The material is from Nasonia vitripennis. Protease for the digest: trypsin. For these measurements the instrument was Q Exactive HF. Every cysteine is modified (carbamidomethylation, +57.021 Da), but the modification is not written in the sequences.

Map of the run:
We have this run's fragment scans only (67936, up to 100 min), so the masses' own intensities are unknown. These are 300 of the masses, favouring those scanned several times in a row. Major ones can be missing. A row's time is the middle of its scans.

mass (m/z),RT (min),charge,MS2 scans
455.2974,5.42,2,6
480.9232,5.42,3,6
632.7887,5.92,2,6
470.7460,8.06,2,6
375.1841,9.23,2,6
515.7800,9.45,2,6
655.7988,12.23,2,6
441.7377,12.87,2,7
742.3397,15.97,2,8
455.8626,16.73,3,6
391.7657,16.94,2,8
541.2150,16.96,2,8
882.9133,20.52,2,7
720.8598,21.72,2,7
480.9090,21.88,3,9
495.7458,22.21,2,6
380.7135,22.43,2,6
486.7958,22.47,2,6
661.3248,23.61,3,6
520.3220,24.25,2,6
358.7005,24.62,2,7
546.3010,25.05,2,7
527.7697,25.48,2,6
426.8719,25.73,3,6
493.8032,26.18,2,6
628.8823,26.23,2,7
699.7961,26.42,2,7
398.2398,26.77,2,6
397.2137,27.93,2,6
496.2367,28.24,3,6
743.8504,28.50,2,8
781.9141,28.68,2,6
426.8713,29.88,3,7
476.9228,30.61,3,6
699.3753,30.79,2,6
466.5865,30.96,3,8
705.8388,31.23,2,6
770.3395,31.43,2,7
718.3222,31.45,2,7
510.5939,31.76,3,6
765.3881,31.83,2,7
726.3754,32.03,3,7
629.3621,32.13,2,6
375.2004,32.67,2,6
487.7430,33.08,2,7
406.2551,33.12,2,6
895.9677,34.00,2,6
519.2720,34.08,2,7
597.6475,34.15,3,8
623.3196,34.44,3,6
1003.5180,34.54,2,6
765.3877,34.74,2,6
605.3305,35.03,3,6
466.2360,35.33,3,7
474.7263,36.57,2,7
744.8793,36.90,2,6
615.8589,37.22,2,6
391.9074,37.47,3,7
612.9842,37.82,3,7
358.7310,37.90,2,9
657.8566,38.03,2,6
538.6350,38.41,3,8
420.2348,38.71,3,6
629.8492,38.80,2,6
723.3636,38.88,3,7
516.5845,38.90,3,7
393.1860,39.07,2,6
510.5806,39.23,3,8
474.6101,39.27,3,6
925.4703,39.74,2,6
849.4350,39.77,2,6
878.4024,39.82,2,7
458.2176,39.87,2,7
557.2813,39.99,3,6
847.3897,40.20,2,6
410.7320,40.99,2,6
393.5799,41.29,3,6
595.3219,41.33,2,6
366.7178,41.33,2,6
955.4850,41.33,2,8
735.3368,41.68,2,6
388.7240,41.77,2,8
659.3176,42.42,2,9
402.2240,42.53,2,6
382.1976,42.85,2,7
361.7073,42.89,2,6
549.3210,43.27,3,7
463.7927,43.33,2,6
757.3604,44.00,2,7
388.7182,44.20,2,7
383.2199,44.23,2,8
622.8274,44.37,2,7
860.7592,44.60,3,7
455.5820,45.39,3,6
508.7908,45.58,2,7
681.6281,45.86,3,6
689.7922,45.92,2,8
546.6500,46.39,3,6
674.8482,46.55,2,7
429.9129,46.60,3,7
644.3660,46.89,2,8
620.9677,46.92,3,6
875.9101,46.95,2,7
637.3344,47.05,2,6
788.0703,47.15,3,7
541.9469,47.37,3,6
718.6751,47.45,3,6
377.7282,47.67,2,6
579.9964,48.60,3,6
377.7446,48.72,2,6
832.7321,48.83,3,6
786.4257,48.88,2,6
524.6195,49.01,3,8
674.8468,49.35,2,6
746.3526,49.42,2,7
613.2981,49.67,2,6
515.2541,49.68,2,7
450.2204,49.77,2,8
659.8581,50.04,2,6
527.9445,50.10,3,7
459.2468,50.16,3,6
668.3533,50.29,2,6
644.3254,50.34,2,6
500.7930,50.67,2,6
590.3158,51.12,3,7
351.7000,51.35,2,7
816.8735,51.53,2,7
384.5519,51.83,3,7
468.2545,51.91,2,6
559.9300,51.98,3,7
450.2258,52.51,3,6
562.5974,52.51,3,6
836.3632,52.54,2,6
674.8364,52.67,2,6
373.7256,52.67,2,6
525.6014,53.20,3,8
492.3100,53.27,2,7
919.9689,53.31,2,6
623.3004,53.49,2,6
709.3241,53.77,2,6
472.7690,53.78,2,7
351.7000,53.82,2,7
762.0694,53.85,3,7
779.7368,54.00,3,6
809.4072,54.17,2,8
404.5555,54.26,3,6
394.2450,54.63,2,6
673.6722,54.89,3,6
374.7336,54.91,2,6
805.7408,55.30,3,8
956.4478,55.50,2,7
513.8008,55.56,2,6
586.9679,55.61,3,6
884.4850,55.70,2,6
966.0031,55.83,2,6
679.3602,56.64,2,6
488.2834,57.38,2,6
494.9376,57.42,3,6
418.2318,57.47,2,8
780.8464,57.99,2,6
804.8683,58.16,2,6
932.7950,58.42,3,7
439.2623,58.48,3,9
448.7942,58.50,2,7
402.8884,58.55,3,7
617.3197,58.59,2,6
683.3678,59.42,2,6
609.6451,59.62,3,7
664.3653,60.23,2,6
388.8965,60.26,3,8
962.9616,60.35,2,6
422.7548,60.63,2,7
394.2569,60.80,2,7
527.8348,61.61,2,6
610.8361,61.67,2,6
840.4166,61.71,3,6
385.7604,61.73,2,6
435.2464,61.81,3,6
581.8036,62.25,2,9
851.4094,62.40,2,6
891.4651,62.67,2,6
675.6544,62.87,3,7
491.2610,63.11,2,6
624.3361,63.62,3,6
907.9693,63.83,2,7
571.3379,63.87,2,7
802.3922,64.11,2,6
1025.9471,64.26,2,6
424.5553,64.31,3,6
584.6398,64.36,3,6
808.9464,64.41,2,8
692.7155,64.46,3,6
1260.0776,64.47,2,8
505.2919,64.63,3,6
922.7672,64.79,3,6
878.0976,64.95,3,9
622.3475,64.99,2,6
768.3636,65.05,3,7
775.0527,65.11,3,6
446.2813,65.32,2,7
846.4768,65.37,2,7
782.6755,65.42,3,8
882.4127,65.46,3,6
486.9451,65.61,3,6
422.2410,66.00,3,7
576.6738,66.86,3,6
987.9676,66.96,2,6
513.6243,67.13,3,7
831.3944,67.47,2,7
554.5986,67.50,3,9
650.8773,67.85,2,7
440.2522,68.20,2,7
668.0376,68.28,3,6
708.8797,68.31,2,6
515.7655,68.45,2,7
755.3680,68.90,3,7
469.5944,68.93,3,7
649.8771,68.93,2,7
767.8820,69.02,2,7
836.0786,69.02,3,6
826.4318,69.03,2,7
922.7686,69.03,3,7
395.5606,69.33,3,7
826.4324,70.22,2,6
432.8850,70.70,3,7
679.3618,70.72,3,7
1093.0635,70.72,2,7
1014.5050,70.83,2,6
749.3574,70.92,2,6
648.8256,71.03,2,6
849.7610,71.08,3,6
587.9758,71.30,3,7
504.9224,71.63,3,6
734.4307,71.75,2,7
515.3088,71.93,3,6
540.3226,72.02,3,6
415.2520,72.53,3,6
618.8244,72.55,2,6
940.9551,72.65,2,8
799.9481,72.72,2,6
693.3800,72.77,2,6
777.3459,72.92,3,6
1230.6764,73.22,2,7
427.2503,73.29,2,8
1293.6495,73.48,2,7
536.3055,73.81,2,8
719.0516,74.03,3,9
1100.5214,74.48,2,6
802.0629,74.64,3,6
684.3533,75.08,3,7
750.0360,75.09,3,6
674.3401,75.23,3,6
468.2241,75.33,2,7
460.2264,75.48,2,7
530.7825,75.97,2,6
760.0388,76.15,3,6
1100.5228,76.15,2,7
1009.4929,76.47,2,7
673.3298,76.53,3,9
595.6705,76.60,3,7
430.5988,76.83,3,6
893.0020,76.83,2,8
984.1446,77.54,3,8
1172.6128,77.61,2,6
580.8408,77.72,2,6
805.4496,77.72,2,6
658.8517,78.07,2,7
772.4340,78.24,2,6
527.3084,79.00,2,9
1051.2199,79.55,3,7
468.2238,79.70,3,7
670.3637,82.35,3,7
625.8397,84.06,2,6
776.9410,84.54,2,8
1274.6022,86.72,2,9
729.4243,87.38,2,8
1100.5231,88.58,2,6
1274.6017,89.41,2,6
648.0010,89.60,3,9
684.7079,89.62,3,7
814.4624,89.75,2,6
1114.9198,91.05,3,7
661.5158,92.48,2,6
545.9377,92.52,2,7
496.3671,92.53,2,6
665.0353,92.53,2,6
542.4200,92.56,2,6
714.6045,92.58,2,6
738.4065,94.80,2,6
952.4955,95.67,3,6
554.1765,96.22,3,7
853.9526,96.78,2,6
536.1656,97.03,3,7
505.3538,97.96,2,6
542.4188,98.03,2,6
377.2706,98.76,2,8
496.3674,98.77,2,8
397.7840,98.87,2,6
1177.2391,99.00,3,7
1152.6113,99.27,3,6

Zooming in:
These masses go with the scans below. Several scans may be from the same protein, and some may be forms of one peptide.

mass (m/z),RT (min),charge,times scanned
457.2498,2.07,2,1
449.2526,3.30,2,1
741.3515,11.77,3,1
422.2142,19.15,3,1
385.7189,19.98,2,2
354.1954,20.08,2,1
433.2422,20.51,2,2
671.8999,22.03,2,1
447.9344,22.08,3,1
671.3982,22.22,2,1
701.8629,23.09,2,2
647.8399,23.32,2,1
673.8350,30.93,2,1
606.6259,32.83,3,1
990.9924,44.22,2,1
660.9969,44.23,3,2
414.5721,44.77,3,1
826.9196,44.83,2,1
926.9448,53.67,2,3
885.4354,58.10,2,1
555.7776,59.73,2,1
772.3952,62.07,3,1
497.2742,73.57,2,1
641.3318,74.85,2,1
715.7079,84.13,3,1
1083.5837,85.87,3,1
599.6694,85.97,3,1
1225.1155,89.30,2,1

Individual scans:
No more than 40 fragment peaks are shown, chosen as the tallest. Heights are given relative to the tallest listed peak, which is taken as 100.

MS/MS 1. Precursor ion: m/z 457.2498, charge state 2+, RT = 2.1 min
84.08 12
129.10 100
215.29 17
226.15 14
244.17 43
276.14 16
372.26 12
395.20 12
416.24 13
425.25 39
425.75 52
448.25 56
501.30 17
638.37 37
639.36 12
Ions assigned: 244.17 y2, 372.26 y3, 501.30 y4, 638.37 y5, 276.14 b2, 129.10 y1-H2O, 226.15 y2-H2O, 425.25 p-CH4SO^2+, 448.25 p-H2O^2+, 395.20 KHE internal, 84.08 imm. K-NH3
Matches:
- M(+15.99)KHEKPK 0.99

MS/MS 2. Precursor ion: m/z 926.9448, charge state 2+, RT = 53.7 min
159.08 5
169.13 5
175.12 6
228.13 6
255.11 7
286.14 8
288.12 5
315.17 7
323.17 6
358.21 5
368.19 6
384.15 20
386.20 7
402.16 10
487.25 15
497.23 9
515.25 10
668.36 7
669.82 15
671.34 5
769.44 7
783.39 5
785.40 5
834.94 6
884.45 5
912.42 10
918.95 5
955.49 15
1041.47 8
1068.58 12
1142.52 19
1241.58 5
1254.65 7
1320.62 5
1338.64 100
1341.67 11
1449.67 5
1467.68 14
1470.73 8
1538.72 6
Ions assigned: 668.36 y6, 783.39 y7, 912.42 y8, 1041.47 y9, 1142.52 y10, 1241.58 y11, 1338.64 y12, 669.82 y12^2+, 1467.68 y13, 1538.72 y14, 228.13 b3, 315.17 b4, 386.20 b5, 515.25 b6, 1320.62 y12-H2O, 1449.67 y13-H2O, 368.19 b5-H2O, 497.23 b6-H2O, 358.21 a5, 487.25 a6, 159.08 SA internal, 288.12 SAE internal
Matches:
- GGISAEPVTEEDATSYVK 0.99

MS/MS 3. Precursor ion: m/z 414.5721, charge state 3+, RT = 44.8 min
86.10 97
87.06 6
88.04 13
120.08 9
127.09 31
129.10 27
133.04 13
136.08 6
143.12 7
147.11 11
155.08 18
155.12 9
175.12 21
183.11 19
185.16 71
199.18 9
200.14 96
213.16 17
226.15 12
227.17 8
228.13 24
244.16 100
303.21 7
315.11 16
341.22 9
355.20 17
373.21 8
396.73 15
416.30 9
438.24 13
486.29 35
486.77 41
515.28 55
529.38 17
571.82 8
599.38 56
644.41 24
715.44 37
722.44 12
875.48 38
Ions assigned: 175.12 y1, 303.21 y2, 416.30 y3, 529.38 y4, 644.41 y5, 715.44 y6, 875.48 y7, 438.24 y7^2+, 486.77 y8^2+, 515.28 y9^2+, 571.82 y10^2+, 213.16 b2, 200.14 y3-NH3^2+, 185.16 a2, 127.09 GP-CO internal, 155.08 GP internal, 199.18 IL-CO internal, 227.17 IL internal, 315.11 GPC internal, 86.10 imm. L/I, 88.04 imm. D, 133.04 imm. C(cam)
Matches:
- VLGPCADILKR 0.99

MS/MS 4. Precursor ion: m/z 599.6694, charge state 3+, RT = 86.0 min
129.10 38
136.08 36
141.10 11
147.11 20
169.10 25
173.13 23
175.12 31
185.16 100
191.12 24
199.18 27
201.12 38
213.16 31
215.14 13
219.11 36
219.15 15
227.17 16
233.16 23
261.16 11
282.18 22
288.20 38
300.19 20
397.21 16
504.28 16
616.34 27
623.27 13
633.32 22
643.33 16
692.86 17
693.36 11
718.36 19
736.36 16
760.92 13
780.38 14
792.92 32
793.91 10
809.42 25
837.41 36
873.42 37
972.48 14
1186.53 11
Ions assigned: 175.12 y1, 623.27 y5, 736.36 y6, 873.42 y7, 972.48 y8, 643.33 y11^2+, 692.86 y12^2+, 792.92 y14^2+, 213.16 b2, 300.19 b3, 718.36 y6-H2O, 809.42 y7-CH4SO, 760.92 y14-CH4SO^2+, 282.18 b3-H2O, 185.16 a2
Matches:
- VISIVAELVHIAM(+15.99)TER 0.99
Likely co-fragmented peptide: AFIPAIDSFGFETDLR/3 at m/z 600.30, with 219.11 b2, 288.20 y2, 504.28 y4, 633.32 y5, 780.38 y6, 837.41 y7

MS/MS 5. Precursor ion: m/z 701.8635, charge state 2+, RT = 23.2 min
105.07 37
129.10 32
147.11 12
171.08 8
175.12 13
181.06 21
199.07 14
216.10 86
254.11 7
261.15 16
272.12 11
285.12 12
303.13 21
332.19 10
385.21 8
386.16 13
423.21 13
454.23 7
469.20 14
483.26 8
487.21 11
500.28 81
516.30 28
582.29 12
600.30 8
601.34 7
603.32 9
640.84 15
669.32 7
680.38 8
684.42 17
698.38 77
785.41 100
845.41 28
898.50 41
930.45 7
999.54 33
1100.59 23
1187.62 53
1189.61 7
Ions assigned: 147.11 y1, 261.15 y2, 332.19 y3, 500.28 y5, 601.34 y6, 698.38 y7, 785.41 y8, 898.50 y9, 999.54 y10, 1100.59 y11, 1187.62 y12, 216.10 b2, 303.13 b3, 129.10 y1-H2O, 483.26 y5-NH3, 680.38 y7-H2O, 199.07 b2-NH3, 285.12 b3-H2O, 386.16 b4-H2O, 487.21 b5-H2O, 600.30 b6-H2O
Matches:
- SQSTTLSPTPAANK 0.99

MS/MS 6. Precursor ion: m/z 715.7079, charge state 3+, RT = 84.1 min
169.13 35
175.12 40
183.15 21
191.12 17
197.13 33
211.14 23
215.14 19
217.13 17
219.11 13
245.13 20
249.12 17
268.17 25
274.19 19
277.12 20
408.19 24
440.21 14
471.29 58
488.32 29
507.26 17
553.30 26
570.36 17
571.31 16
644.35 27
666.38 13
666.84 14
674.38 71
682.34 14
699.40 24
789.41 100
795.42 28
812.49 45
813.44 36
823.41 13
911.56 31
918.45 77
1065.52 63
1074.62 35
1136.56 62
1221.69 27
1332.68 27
Ions assigned: 175.12 y1, 274.19 y2, 488.32 y4, 674.38 y6, 789.41 y7, 918.45 y8, 1065.52 y9, 1136.56 y10, 1332.68 y12, 666.84 y12^2+, 215.14 b2, 571.31 b6, 813.44 b8, 471.29 y4-NH3, 197.13 b2-H2O, 553.30 b6-H2O, 666.38 b7-H2O, 795.42 b8-H2O, 191.12 AF-CO internal, 219.11 AF internal, 249.12 FE-CO internal, 268.17 PVA internal, 277.12 FE internal
Matches:
- LTVADALEPVAFEDGETIVR 0.99

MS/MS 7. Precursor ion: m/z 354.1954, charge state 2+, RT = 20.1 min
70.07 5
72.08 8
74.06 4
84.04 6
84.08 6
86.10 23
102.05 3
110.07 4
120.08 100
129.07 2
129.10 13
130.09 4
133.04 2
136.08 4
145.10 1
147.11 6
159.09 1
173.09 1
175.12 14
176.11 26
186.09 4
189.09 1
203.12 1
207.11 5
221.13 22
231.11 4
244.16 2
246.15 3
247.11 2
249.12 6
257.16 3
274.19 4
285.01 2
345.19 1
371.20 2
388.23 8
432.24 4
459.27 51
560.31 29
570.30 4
Ions assigned: none made
Matches: unidentified

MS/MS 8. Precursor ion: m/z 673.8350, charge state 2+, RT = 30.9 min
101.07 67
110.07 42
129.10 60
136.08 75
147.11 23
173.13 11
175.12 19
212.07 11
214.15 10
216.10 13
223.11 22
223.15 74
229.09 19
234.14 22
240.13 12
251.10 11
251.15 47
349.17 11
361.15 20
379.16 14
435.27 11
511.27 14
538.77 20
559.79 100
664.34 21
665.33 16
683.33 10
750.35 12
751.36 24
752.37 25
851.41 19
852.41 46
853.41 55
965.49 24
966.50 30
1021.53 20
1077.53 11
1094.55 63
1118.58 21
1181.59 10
Ions assigned: 147.11 y1, 683.33 y6, 1021.53 y9, 511.27 y9^2+, 1118.58 y10, 559.79 y10^2+, 229.09 b2, 664.34 b6, 129.10 y1-H2O, 212.07 b2-NH3, 665.33 p-NH3^2+, 361.15 NYT-H2O internal, 379.16 NYT internal, 101.07 imm. Q, 136.08 imm. Y
Matches:
- NNPPQLTGNYTK 0.90

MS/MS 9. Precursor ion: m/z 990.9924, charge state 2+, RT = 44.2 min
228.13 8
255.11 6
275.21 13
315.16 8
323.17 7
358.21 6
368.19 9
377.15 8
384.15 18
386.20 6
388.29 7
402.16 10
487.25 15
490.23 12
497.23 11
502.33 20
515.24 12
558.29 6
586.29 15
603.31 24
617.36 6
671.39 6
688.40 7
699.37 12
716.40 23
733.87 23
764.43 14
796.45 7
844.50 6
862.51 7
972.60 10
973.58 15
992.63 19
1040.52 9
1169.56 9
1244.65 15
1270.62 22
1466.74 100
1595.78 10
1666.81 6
Compared with scan 2, the neutral mass is about 128.10 Da heavier. Recurring here: scan 2's b3, b4, b5 and b6. Shifted by that mass: that scan's y6 to 796.45 (y7 here), y8 to 1040.52 (y9 here), y9 to 1169.56 (y10 here), y10 to 1270.62 (y11 here), y12 to 1466.74 (y13 here).
Ions assigned: 275.21 y2, 796.45 y7, 1040.52 y9, 1169.56 y10, 1270.62 y11, 1466.74 y13, 733.87 y13^2+, 1595.78 y14, 1666.81 y15, 228.13 b3, 315.16 b4, 386.20 b5, 515.24 b6, 368.19 b5-H2O, 497.23 b6-H2O, 358.21 a5, 487.25 a6
Matches:
- GGISAEPVTEEDATSYVKK 0.99

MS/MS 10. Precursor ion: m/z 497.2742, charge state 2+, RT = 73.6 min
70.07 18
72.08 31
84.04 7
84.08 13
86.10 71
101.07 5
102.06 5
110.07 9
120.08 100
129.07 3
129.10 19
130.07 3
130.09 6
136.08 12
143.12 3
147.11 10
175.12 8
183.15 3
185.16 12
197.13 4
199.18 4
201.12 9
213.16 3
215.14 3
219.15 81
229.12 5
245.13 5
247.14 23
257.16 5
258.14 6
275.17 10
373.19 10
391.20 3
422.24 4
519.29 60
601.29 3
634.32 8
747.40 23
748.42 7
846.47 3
Ions assigned: 147.11 y1, 275.17 y2, 422.24 y3, 519.29 y4, 634.32 y5, 747.40 y6, 846.47 y7, 247.14 b2, 129.10 y1-H2O, 130.09 y1-NH3, 257.16 y2-H2O, 258.14 y2-NH3, 219.15 a2, 185.16 VL-CO internal, 201.12 LD-CO internal, 213.16 VL internal, 229.12 LD internal, 245.13 PF internal, 373.19 PFQ internal, 70.07 imm. P, 72.08 imm. V, 84.04 imm. Q-NH3, 84.08 imm. K-NH3, 86.10 imm. L/I, 101.07 imm. Q, 120.08 imm. F
Matches:
- FVLDPFQK 0.99

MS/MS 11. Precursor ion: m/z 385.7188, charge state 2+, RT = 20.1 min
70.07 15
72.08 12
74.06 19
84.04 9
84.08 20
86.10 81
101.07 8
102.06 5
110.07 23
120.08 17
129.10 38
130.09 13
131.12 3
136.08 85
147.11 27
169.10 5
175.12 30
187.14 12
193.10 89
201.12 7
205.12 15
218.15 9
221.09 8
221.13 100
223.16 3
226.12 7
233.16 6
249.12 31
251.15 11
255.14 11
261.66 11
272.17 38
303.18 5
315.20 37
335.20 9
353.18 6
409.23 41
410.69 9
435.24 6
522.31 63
Ions assigned: none made
Matches: no reliable match

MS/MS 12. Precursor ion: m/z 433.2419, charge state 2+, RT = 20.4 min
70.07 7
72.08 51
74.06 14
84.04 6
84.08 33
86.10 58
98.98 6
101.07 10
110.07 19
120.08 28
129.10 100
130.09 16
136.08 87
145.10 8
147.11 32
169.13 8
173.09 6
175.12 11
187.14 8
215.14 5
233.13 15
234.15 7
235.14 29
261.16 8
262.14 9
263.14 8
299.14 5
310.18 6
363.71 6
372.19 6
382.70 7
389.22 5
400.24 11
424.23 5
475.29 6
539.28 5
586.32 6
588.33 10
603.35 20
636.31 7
Ions assigned: 147.11 y1, 234.15 y2, 603.35 y5, 263.14 b2, 129.10 y1-H2O, 130.09 y1-NH3, 586.32 y5-NH3, 235.14 a2, 72.08 imm. V, 84.04 imm. Q-NH3, 84.08 imm. K-NH3, 86.10 imm. L/I, 101.07 imm. Q, 136.08 imm. Y
Matches:
- VYQQLSK 0.75

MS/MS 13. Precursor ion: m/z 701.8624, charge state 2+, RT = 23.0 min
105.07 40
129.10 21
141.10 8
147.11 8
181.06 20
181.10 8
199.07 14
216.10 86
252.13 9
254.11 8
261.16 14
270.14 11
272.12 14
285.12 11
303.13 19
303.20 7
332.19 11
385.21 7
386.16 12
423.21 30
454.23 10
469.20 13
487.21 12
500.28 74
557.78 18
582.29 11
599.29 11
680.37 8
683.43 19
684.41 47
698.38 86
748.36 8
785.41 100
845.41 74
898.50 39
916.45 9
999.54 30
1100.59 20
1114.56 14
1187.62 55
Same precursor as scan 5 and at about the same time. Recurring here: that scan's y3, y5, y7, y8, y9, y10, y11 and y12.
Ions assigned: 147.11 y1, 261.16 y2, 332.19 y3, 500.28 y5, 698.38 y7, 785.41 y8, 898.50 y9, 999.54 y10, 1100.59 y11, 1187.62 y12, 216.10 b2, 303.13 b3, 129.10 y1-H2O, 680.37 y7-H2O, 199.07 b2-NH3, 285.12 b3-H2O, 386.16 b4-H2O, 487.21 b5-H2O, 252.13 TPA-H2O internal, 270.14 TPA internal
Matches:
- SQSTTLSPTPAANK 0.99
Likely co-fragmented peptide: VSTPTAPPTSSSNR/2 at m/z 701.35, with 385.21 b4, 748.36 y7, 845.41 y8, 916.45 y9

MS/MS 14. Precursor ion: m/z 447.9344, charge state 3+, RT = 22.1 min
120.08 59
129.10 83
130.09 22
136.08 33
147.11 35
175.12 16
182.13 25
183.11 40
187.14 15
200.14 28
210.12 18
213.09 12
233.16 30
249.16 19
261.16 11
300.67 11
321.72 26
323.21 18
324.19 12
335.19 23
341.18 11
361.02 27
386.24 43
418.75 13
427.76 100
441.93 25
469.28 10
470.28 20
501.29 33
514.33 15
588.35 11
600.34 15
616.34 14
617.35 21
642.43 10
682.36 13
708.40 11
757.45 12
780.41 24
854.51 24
Ions assigned: 147.11 y1, 386.24 y4, 514.33 y5, 642.43 y6, 321.72 y6^2+, 757.45 y7, 854.51 y8, 427.76 y8^2+, 501.29 y9^2+, 129.10 y1-H2O, 130.09 y1-NH3, 249.16 y5-NH3^2+, 418.75 y8-H2O^2+, 210.12 b2-H2O, 323.21 b3-H2O, 324.19 b3-NH3, 470.28 b4-H2O, 682.36 b6-H2O, 200.14 a2, 441.93 p-H2O^3+, 213.09 PD internal, 233.16 LF-CO internal, 261.16 LF internal, 341.18 PDK internal, 469.28 PDKK internal, 120.08 imm. F
Matches:
- QVLFPDKKPAAK 0.99

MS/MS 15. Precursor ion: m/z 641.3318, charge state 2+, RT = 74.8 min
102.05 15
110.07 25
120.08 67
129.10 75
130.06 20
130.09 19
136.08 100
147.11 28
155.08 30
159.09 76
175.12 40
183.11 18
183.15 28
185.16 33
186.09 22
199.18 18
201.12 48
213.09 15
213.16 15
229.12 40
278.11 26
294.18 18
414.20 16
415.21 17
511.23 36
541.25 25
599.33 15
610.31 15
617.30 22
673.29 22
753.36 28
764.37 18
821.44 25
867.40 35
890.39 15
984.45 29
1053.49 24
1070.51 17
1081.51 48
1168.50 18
Ions assigned: 175.12 y1, 821.44 y7, 102.05 imm. E, 120.08 imm. F
Matches:
- MTDIFEGSIIR 0.60

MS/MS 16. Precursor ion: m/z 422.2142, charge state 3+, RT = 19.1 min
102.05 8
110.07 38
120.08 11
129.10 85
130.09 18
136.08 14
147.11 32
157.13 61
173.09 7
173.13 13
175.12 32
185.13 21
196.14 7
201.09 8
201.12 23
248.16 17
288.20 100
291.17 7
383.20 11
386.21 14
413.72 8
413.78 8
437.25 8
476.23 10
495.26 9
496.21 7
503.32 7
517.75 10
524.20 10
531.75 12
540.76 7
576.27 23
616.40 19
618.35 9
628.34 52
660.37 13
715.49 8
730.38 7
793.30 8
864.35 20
Ions assigned: 175.12 y1, 288.20 y2, 628.34 y5, 383.20 y6^2+, 476.23 y8^2+, 540.76 y9^2+, 576.27 y10^2+, 185.13 b2, 531.75 y9-H2O^2+, 157.13 a2, 173.09 AE-CO internal, 201.09 AE internal, 102.05 imm. E, 110.07 imm. H
Matches:
- IAEGEHPQDIR 0.99

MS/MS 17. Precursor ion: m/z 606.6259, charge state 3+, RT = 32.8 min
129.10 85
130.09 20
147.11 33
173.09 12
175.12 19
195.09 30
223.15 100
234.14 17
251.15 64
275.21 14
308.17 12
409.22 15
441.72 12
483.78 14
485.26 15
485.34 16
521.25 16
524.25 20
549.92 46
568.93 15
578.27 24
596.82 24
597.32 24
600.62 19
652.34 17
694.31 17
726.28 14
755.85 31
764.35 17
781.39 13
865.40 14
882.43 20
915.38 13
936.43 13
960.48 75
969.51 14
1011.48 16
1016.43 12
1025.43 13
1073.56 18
Ions assigned: 175.12 y1, 409.22 y3, 524.25 y4, 652.34 y5, 781.39 y6, 882.43 y7, 441.72 y7^2+, 1011.48 y8, 755.85 y13^2+, 549.92 y14^3+, 568.93 y15^3+, 308.17 b3, 694.31 b7, 936.43 b9, 764.35 y6-NH3, 865.40 y7-NH3, 600.62 p-H2O^3+
Matches:
- LGHGEEALETEKDFSR 0.99

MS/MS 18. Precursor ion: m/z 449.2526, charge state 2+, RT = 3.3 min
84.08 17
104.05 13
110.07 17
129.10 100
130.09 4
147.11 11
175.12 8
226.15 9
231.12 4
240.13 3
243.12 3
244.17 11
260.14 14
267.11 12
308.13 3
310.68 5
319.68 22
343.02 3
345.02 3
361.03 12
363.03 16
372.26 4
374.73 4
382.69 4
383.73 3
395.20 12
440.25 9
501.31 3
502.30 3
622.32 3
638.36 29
Relative to scan 1, the neutral mass is about 15.99 Da lighter. Recurring here: scan 1's y2, y3, y4 and y5. Moved by the same mass: scan 1's b2 to 260.14.
Ions assigned: 147.11 y1, 244.17 y2, 372.26 y3, 501.31 y4, 638.36 y5, 319.68 y5^2+, 383.73 y6^2+, 260.14 b2, 129.10 y1-H2O, 130.09 y1-NH3, 226.15 y2-H2O, 310.68 y5-H2O^2+, 374.73 y6-H2O^2+, 243.12 b2-NH3, 440.25 p-H2O^2+, 267.11 HE internal, 395.20 KHE internal, 84.08 imm. K-NH3, 104.05 imm. M, 110.07 imm. H
Matches:
- MKHEKPK 0.99

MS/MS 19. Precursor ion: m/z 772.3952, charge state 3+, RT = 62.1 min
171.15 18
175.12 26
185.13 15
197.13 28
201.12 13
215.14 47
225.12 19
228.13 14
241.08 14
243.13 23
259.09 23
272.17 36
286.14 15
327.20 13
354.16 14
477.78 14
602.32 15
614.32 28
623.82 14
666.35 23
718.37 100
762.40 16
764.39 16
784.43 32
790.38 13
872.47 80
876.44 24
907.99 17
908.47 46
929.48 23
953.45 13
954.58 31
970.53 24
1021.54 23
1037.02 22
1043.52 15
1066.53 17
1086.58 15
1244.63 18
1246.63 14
Ions assigned: 954.58 y8, 477.78 y8^2+, 872.47 y15^2+, 907.99 y16^2+, 1037.02 y18^2+, 243.13 b2, 225.12 b2-H2O, 354.16 b3-H2O, 215.14 a2
Matches:
- ELEEAPPDHELTPEQVQILK 0.60

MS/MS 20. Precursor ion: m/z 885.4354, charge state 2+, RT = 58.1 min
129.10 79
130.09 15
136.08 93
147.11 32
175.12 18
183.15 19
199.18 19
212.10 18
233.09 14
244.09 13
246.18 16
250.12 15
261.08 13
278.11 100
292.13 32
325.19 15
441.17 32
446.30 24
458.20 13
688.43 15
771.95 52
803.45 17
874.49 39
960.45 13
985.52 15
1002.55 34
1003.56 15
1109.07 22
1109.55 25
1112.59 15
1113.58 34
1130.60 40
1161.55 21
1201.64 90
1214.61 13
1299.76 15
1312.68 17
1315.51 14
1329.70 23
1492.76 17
Ions assigned: 147.11 y1, 246.18 y2, 446.30 y4, 688.43 y6, 803.45 y7, 874.49 y8, 1002.55 y9, 1130.60 y10, 1201.64 y11, 1329.70 y12, 1492.76 y13, 278.11 b2, 441.17 b3, 129.10 y1-H2O, 130.09 y1-NH3, 985.52 y9-NH3, 1112.59 y10-H2O, 1113.58 y10-NH3, 1312.68 y12-NH3, 261.08 b2-NH3, 250.12 a2, 292.13 YQ internal, 136.08 imm. Y
Matches:
- YNYQAQQADELSLVK 0.99

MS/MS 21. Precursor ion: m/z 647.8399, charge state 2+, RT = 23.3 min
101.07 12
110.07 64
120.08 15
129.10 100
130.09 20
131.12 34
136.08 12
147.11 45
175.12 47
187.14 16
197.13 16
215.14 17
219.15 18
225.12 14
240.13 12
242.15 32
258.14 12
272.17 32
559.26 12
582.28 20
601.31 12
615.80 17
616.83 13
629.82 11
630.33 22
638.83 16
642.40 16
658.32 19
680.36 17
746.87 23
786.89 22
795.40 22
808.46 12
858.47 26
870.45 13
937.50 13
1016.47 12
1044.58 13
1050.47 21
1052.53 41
Ions assigned: none made
Matches: no confident match

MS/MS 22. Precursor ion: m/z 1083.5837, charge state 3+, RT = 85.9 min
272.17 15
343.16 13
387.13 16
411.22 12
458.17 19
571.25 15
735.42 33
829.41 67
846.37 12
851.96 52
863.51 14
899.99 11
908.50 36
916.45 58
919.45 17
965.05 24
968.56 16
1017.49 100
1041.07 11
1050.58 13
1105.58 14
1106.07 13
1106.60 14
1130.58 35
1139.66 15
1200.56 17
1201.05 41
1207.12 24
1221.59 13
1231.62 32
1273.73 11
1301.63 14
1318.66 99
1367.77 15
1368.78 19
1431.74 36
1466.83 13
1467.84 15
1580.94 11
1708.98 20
Ions assigned: none made
Matches: unknown

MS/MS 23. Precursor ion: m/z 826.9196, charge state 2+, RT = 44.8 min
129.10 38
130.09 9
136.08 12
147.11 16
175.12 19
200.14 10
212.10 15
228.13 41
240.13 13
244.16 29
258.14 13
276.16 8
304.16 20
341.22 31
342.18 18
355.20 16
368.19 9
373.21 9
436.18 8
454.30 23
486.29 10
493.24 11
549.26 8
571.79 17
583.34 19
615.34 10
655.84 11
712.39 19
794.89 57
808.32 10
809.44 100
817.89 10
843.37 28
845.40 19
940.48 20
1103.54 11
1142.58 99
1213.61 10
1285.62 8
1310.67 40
Ions assigned: 175.12 y1, 845.40 y7, 1142.58 y10, 571.79 y10^2+, 1213.61 y11, 1310.67 y12, 655.84 y12^2+, 228.13 b2, 342.18 b3, 493.24 b5-NH3, 200.14 a2
Matches:
- INNPAPTVEQINADR picked at isotope +1 0.85

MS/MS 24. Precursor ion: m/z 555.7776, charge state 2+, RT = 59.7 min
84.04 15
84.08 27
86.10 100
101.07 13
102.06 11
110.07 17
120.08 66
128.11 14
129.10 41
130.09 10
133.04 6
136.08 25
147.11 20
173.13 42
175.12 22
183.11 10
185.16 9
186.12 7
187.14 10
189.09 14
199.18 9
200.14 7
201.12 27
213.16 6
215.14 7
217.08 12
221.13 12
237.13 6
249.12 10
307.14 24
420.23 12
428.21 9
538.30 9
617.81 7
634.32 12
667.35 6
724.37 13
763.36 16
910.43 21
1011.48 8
Ions assigned: 147.11 y1, 307.14 y2, 420.23 y3, 634.32 y5, 763.36 y6, 910.43 y7, 1011.48 y8, 201.12 b2, 129.10 y1-H2O, 130.09 y1-NH3, 183.11 b2-H2O, 173.13 a2, 185.16 VI-CO internal, 213.16 VI internal, 221.13 TF-CO internal, 249.12 TF internal, 84.04 imm. E-H2O, 84.08 imm. K-NH3, 86.10 imm. L/I, 102.06 imm. E, 120.08 imm. F, 133.04 imm. C(cam)
Matches:
- VTFEDVICK 0.99

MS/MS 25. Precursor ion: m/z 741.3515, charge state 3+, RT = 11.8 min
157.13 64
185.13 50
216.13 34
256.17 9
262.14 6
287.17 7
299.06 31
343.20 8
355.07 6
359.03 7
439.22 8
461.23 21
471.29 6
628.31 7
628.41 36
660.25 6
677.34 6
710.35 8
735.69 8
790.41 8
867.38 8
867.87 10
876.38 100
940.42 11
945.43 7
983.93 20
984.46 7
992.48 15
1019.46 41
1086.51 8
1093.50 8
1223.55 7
Ions assigned: 262.14 y2, 461.23 y4, 790.41 y7, 439.22 y8^2+, 992.48 y9, 1093.50 y10, 876.38 y16^2+, 940.42 y17^2+, 983.93 y18^2+, 1019.46 y19^2+, 185.13 b2, 256.17 b3, 343.20 b4, 471.29 b5, 867.38 y16-H2O^2+, 867.87 y16-NH3^2+, 157.13 a2, 216.13 SK internal, 287.17 ASK internal
Matches:
- AIASKPETSEDTDSSNKAQDK 0.99

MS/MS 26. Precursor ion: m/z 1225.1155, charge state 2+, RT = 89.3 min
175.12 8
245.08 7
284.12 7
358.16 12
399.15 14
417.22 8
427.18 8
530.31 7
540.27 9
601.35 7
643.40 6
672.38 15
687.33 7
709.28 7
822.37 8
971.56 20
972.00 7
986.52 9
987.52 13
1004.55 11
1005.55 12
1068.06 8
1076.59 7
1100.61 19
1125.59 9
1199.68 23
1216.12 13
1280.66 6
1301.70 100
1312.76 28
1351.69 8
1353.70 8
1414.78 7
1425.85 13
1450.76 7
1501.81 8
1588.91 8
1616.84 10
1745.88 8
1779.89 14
Ions assigned: 175.12 y1, 643.40 y5, 971.56 y9, 1100.61 y10, 1199.68 y11, 1312.76 y12, 1425.85 y13, 1588.91 y14, 1216.12 p-H2O^2+, 284.12 GEP internal, 399.15 PGED internal, 709.28 PGEDFY internal
Matches:
- Q(+0.98)GEPGEDFYIIVEGTAVVLQQR 0.80
- QGEPGEDFYIIVEGTAVVLQQR picked at isotope +1 0.10
The 1 Da shift has two readings: isotope or deamidation.

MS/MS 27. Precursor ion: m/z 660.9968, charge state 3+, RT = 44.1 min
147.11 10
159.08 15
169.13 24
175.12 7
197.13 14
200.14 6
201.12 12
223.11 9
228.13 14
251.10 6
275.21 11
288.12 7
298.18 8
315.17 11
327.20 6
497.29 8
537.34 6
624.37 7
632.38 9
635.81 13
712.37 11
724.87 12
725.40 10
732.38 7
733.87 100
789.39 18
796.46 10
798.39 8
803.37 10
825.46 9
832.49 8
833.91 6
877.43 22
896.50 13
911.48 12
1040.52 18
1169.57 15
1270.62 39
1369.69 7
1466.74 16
Same neutral mass as scan 9, in a different charge state and at about the same time. The peaks in common include that scan's b4, y2, y7, y9, y10, y11, y13 and y13^2+.
Ions assigned: 147.11 y1, 275.21 y2, 537.34 y4, 624.37 y5, 796.46 y7, 911.48 y8, 1040.52 y9, 1169.57 y10, 1270.62 y11, 635.81 y11^2+, 1369.69 y12, 1466.74 y13, 733.87 y13^2+, 798.39 y14^2+, 833.91 y15^2+, 877.43 y16^2+, 228.13 b3, 315.17 b4, 724.87 y13-H2O^2+, 789.39 y14-H2O^2+, 200.14 a3, 159.08 SA internal, 169.13 PV-CO internal, 197.13 PV internal, 201.12 IS internal, 223.11 SY-CO internal, 251.10 SY internal, 288.12 SAE internal, 298.18 PVT internal
Matches:
- GGISAEPVTEEDATSYVKK 0.99

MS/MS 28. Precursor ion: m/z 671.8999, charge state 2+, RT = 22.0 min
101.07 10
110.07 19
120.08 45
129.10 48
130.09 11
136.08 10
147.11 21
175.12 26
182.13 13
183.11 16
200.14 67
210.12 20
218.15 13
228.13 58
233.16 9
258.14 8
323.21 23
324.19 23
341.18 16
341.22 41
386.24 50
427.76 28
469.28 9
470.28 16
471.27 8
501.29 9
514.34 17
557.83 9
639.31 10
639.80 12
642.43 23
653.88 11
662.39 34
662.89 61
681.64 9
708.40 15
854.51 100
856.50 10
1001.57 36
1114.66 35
Ions assigned: 147.11 y1, 218.15 y2, 386.24 y4, 514.34 y5, 642.43 y6, 854.51 y8, 427.76 y8^2+, 1001.57 y9, 501.29 y9^2+, 1114.66 y10, 557.83 y10^2+, 228.13 b2, 341.22 b3, 129.10 y1-H2O, 130.09 y1-NH3, 210.12 b2-H2O, 323.21 b3-H2O, 324.19 b3-NH3, 470.28 b4-H2O, 101.07 a1, 200.14 a2, 662.39 p-H2O^2+, 662.89 p-NH3^2+, 341.18 PDK internal, 469.28 PDKK internal, 120.08 imm. F
Matches:
- QVLFPDKKPAAK picked at isotope +1 0.99

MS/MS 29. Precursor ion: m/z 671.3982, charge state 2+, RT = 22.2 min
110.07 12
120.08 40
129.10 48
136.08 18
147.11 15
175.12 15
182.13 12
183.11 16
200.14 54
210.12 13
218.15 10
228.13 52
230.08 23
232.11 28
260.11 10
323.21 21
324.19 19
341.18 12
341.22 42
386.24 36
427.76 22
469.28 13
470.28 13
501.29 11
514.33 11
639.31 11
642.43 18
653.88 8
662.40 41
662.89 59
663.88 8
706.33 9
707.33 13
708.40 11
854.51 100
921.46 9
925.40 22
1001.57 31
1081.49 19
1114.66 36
The same neutral mass as scan 14, in a different charge state and at about the same time. The peaks in common include scan 14's y1, y4, y5, y6, y8, y8^2+ and y9^2+.
Ions assigned: 147.11 y1, 218.15 y2, 386.24 y4, 514.33 y5, 642.43 y6, 854.51 y8, 427.76 y8^2+, 1001.57 y9, 501.29 y9^2+, 1114.66 y10, 228.13 b2, 341.22 b3, 129.10 y1-H2O, 210.12 b2-H2O, 323.21 b3-H2O, 324.19 b3-NH3, 470.28 b4-H2O, 200.14 a2, 662.40 p-H2O^2+, 662.89 p-NH3^2+, 341.18 PDK internal, 469.28 PDKK internal, 120.08 imm. F
Matches:
- QVLFPDKKPAAK 0.99

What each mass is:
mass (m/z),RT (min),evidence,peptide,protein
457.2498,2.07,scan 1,M(+15.99)KHEKPK,dolichyl-diphosphooligosaccharide--protein glycotransferase (A0A7M7G2K4)
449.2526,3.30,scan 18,MKHEKPK,dolichyl-diphosphooligosaccharide--protein glycotransferase (A0A7M7G2K4)
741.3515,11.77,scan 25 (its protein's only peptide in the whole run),AIASKPETSEDTDSSNKAQDK,Uncharacterized protein (A0A7M7G636) (rests on one peptide)
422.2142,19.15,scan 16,IAEGEHPQDIR,dolichyl-diphosphooligosaccharide--protein glycotransferase (A0A7M7G2K4)
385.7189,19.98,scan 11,not assigned,-
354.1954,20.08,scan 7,not assigned,-
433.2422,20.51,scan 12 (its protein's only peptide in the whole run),VYQQLSK (uncertain),"Photolyase/cryptochrome alpha/beta domain-containing protein (A0A7M7IZ29), if the peptide is right (rests on one peptide)"
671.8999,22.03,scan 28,QVLFPDKKPAAK picked at isotope +1,dolichyl-diphosphooligosaccharide--protein glycotransferase (A0A7M7G2K4)
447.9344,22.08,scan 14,QVLFPDKKPAAK,dolichyl-diphosphooligosaccharide--protein glycotransferase (A0A7M7G2K4)
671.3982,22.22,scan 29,QVLFPDKKPAAK,dolichyl-diphosphooligosaccharide--protein glycotransferase (A0A7M7G2K4)
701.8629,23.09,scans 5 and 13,SQSTTLSPTPAANK,dolichyl-diphosphooligosaccharide--protein glycotransferase (A0A7M7G2K4)
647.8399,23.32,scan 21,not assigned,-
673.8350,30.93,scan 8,NNPPQLTGNYTK,non-specific serine/threonine protein kinase (A0A7M7HA27)
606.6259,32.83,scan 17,LGHGEEALETEKDFSR,RNA helicase aquarius (A0A7M7ITH5)
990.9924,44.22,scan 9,GGISAEPVTEEDATSYVKK,Cyclic nucleotide-binding domain-containing protein (A0A7M7QIY2)
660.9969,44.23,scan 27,GGISAEPVTEEDATSYVKK,Cyclic nucleotide-binding domain-containing protein (A0A7M7QIY2)
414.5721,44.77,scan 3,VLGPCADILKR,Cyclic nucleotide-binding domain-containing protein (A0A7M7QIY2)
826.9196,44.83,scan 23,INNPAPTVEQINADR picked at isotope +1,RNA helicase aquarius (A0A7M7ITH5)
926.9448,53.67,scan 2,GGISAEPVTEEDATSYVK,Cyclic nucleotide-binding domain-containing protein (A0A7M7QIY2)
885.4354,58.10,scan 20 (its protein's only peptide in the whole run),YNYQAQQADELSLVK,Cytoplasmic protein NCK1 (A0A7M7PYE7) (rests on one peptide)
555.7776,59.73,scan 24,VTFEDVICK,RNA helicase aquarius (A0A7M7ITH5)
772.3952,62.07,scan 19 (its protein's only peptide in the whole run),ELEEAPPDHELTPEQVQILK (uncertain),"Uncharacterized protein (A0A7M7GDQ3), if the peptide is right (rests on one peptide)"
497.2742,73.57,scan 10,FVLDPFQK,Exosome RNA helicase MTR4 (A0A7M7G698)
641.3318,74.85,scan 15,MTDIFEGSIIR (uncertain),"Exosome RNA helicase MTR4 (A0A7M7G698), if the peptide is right"
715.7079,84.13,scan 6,LTVADALEPVAFEDGETIVR,Cyclic nucleotide-binding domain-containing protein (A0A7M7QIY2)
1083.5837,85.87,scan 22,not assigned,-
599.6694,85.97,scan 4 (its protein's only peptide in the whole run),VISIVAELVHIAM(+15.99)TER,Uncharacterized protein (A0A7M6W5T7) (rests on one peptide)
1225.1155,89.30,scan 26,Q(+0.98)GEPGEDFYIIVEGTAVVLQQR (uncertain),Cyclic nucleotide-binding domain-containing protein (A0A7M7QIY2)

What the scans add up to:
- Scans 1, 5, 13, 14, 16, 18, 28 and 29: 4 peptides of dolichyl-diphosphooligosaccharide--protein glycotransferase (100117025, A0A7M7G2K4). These scans cover residues 6-31, 499-505 and 661-671 of its 808 residues.
- Scans 2, 3, 6, 9, 26 and 27: 5 peptides of Cyclic nucleotide-binding domain-containing protein (A0A7M7QIY2). These scans cover residues 88-106, 255-296 and 348-358 of its 371 residues.
- Scans 17, 23 and 24: 3 peptides of RNA helicase aquarius (100116368, A0A7M7ITH5). These scans cover residues 9-23, 749-757 and 869-884 of its 1480 residues.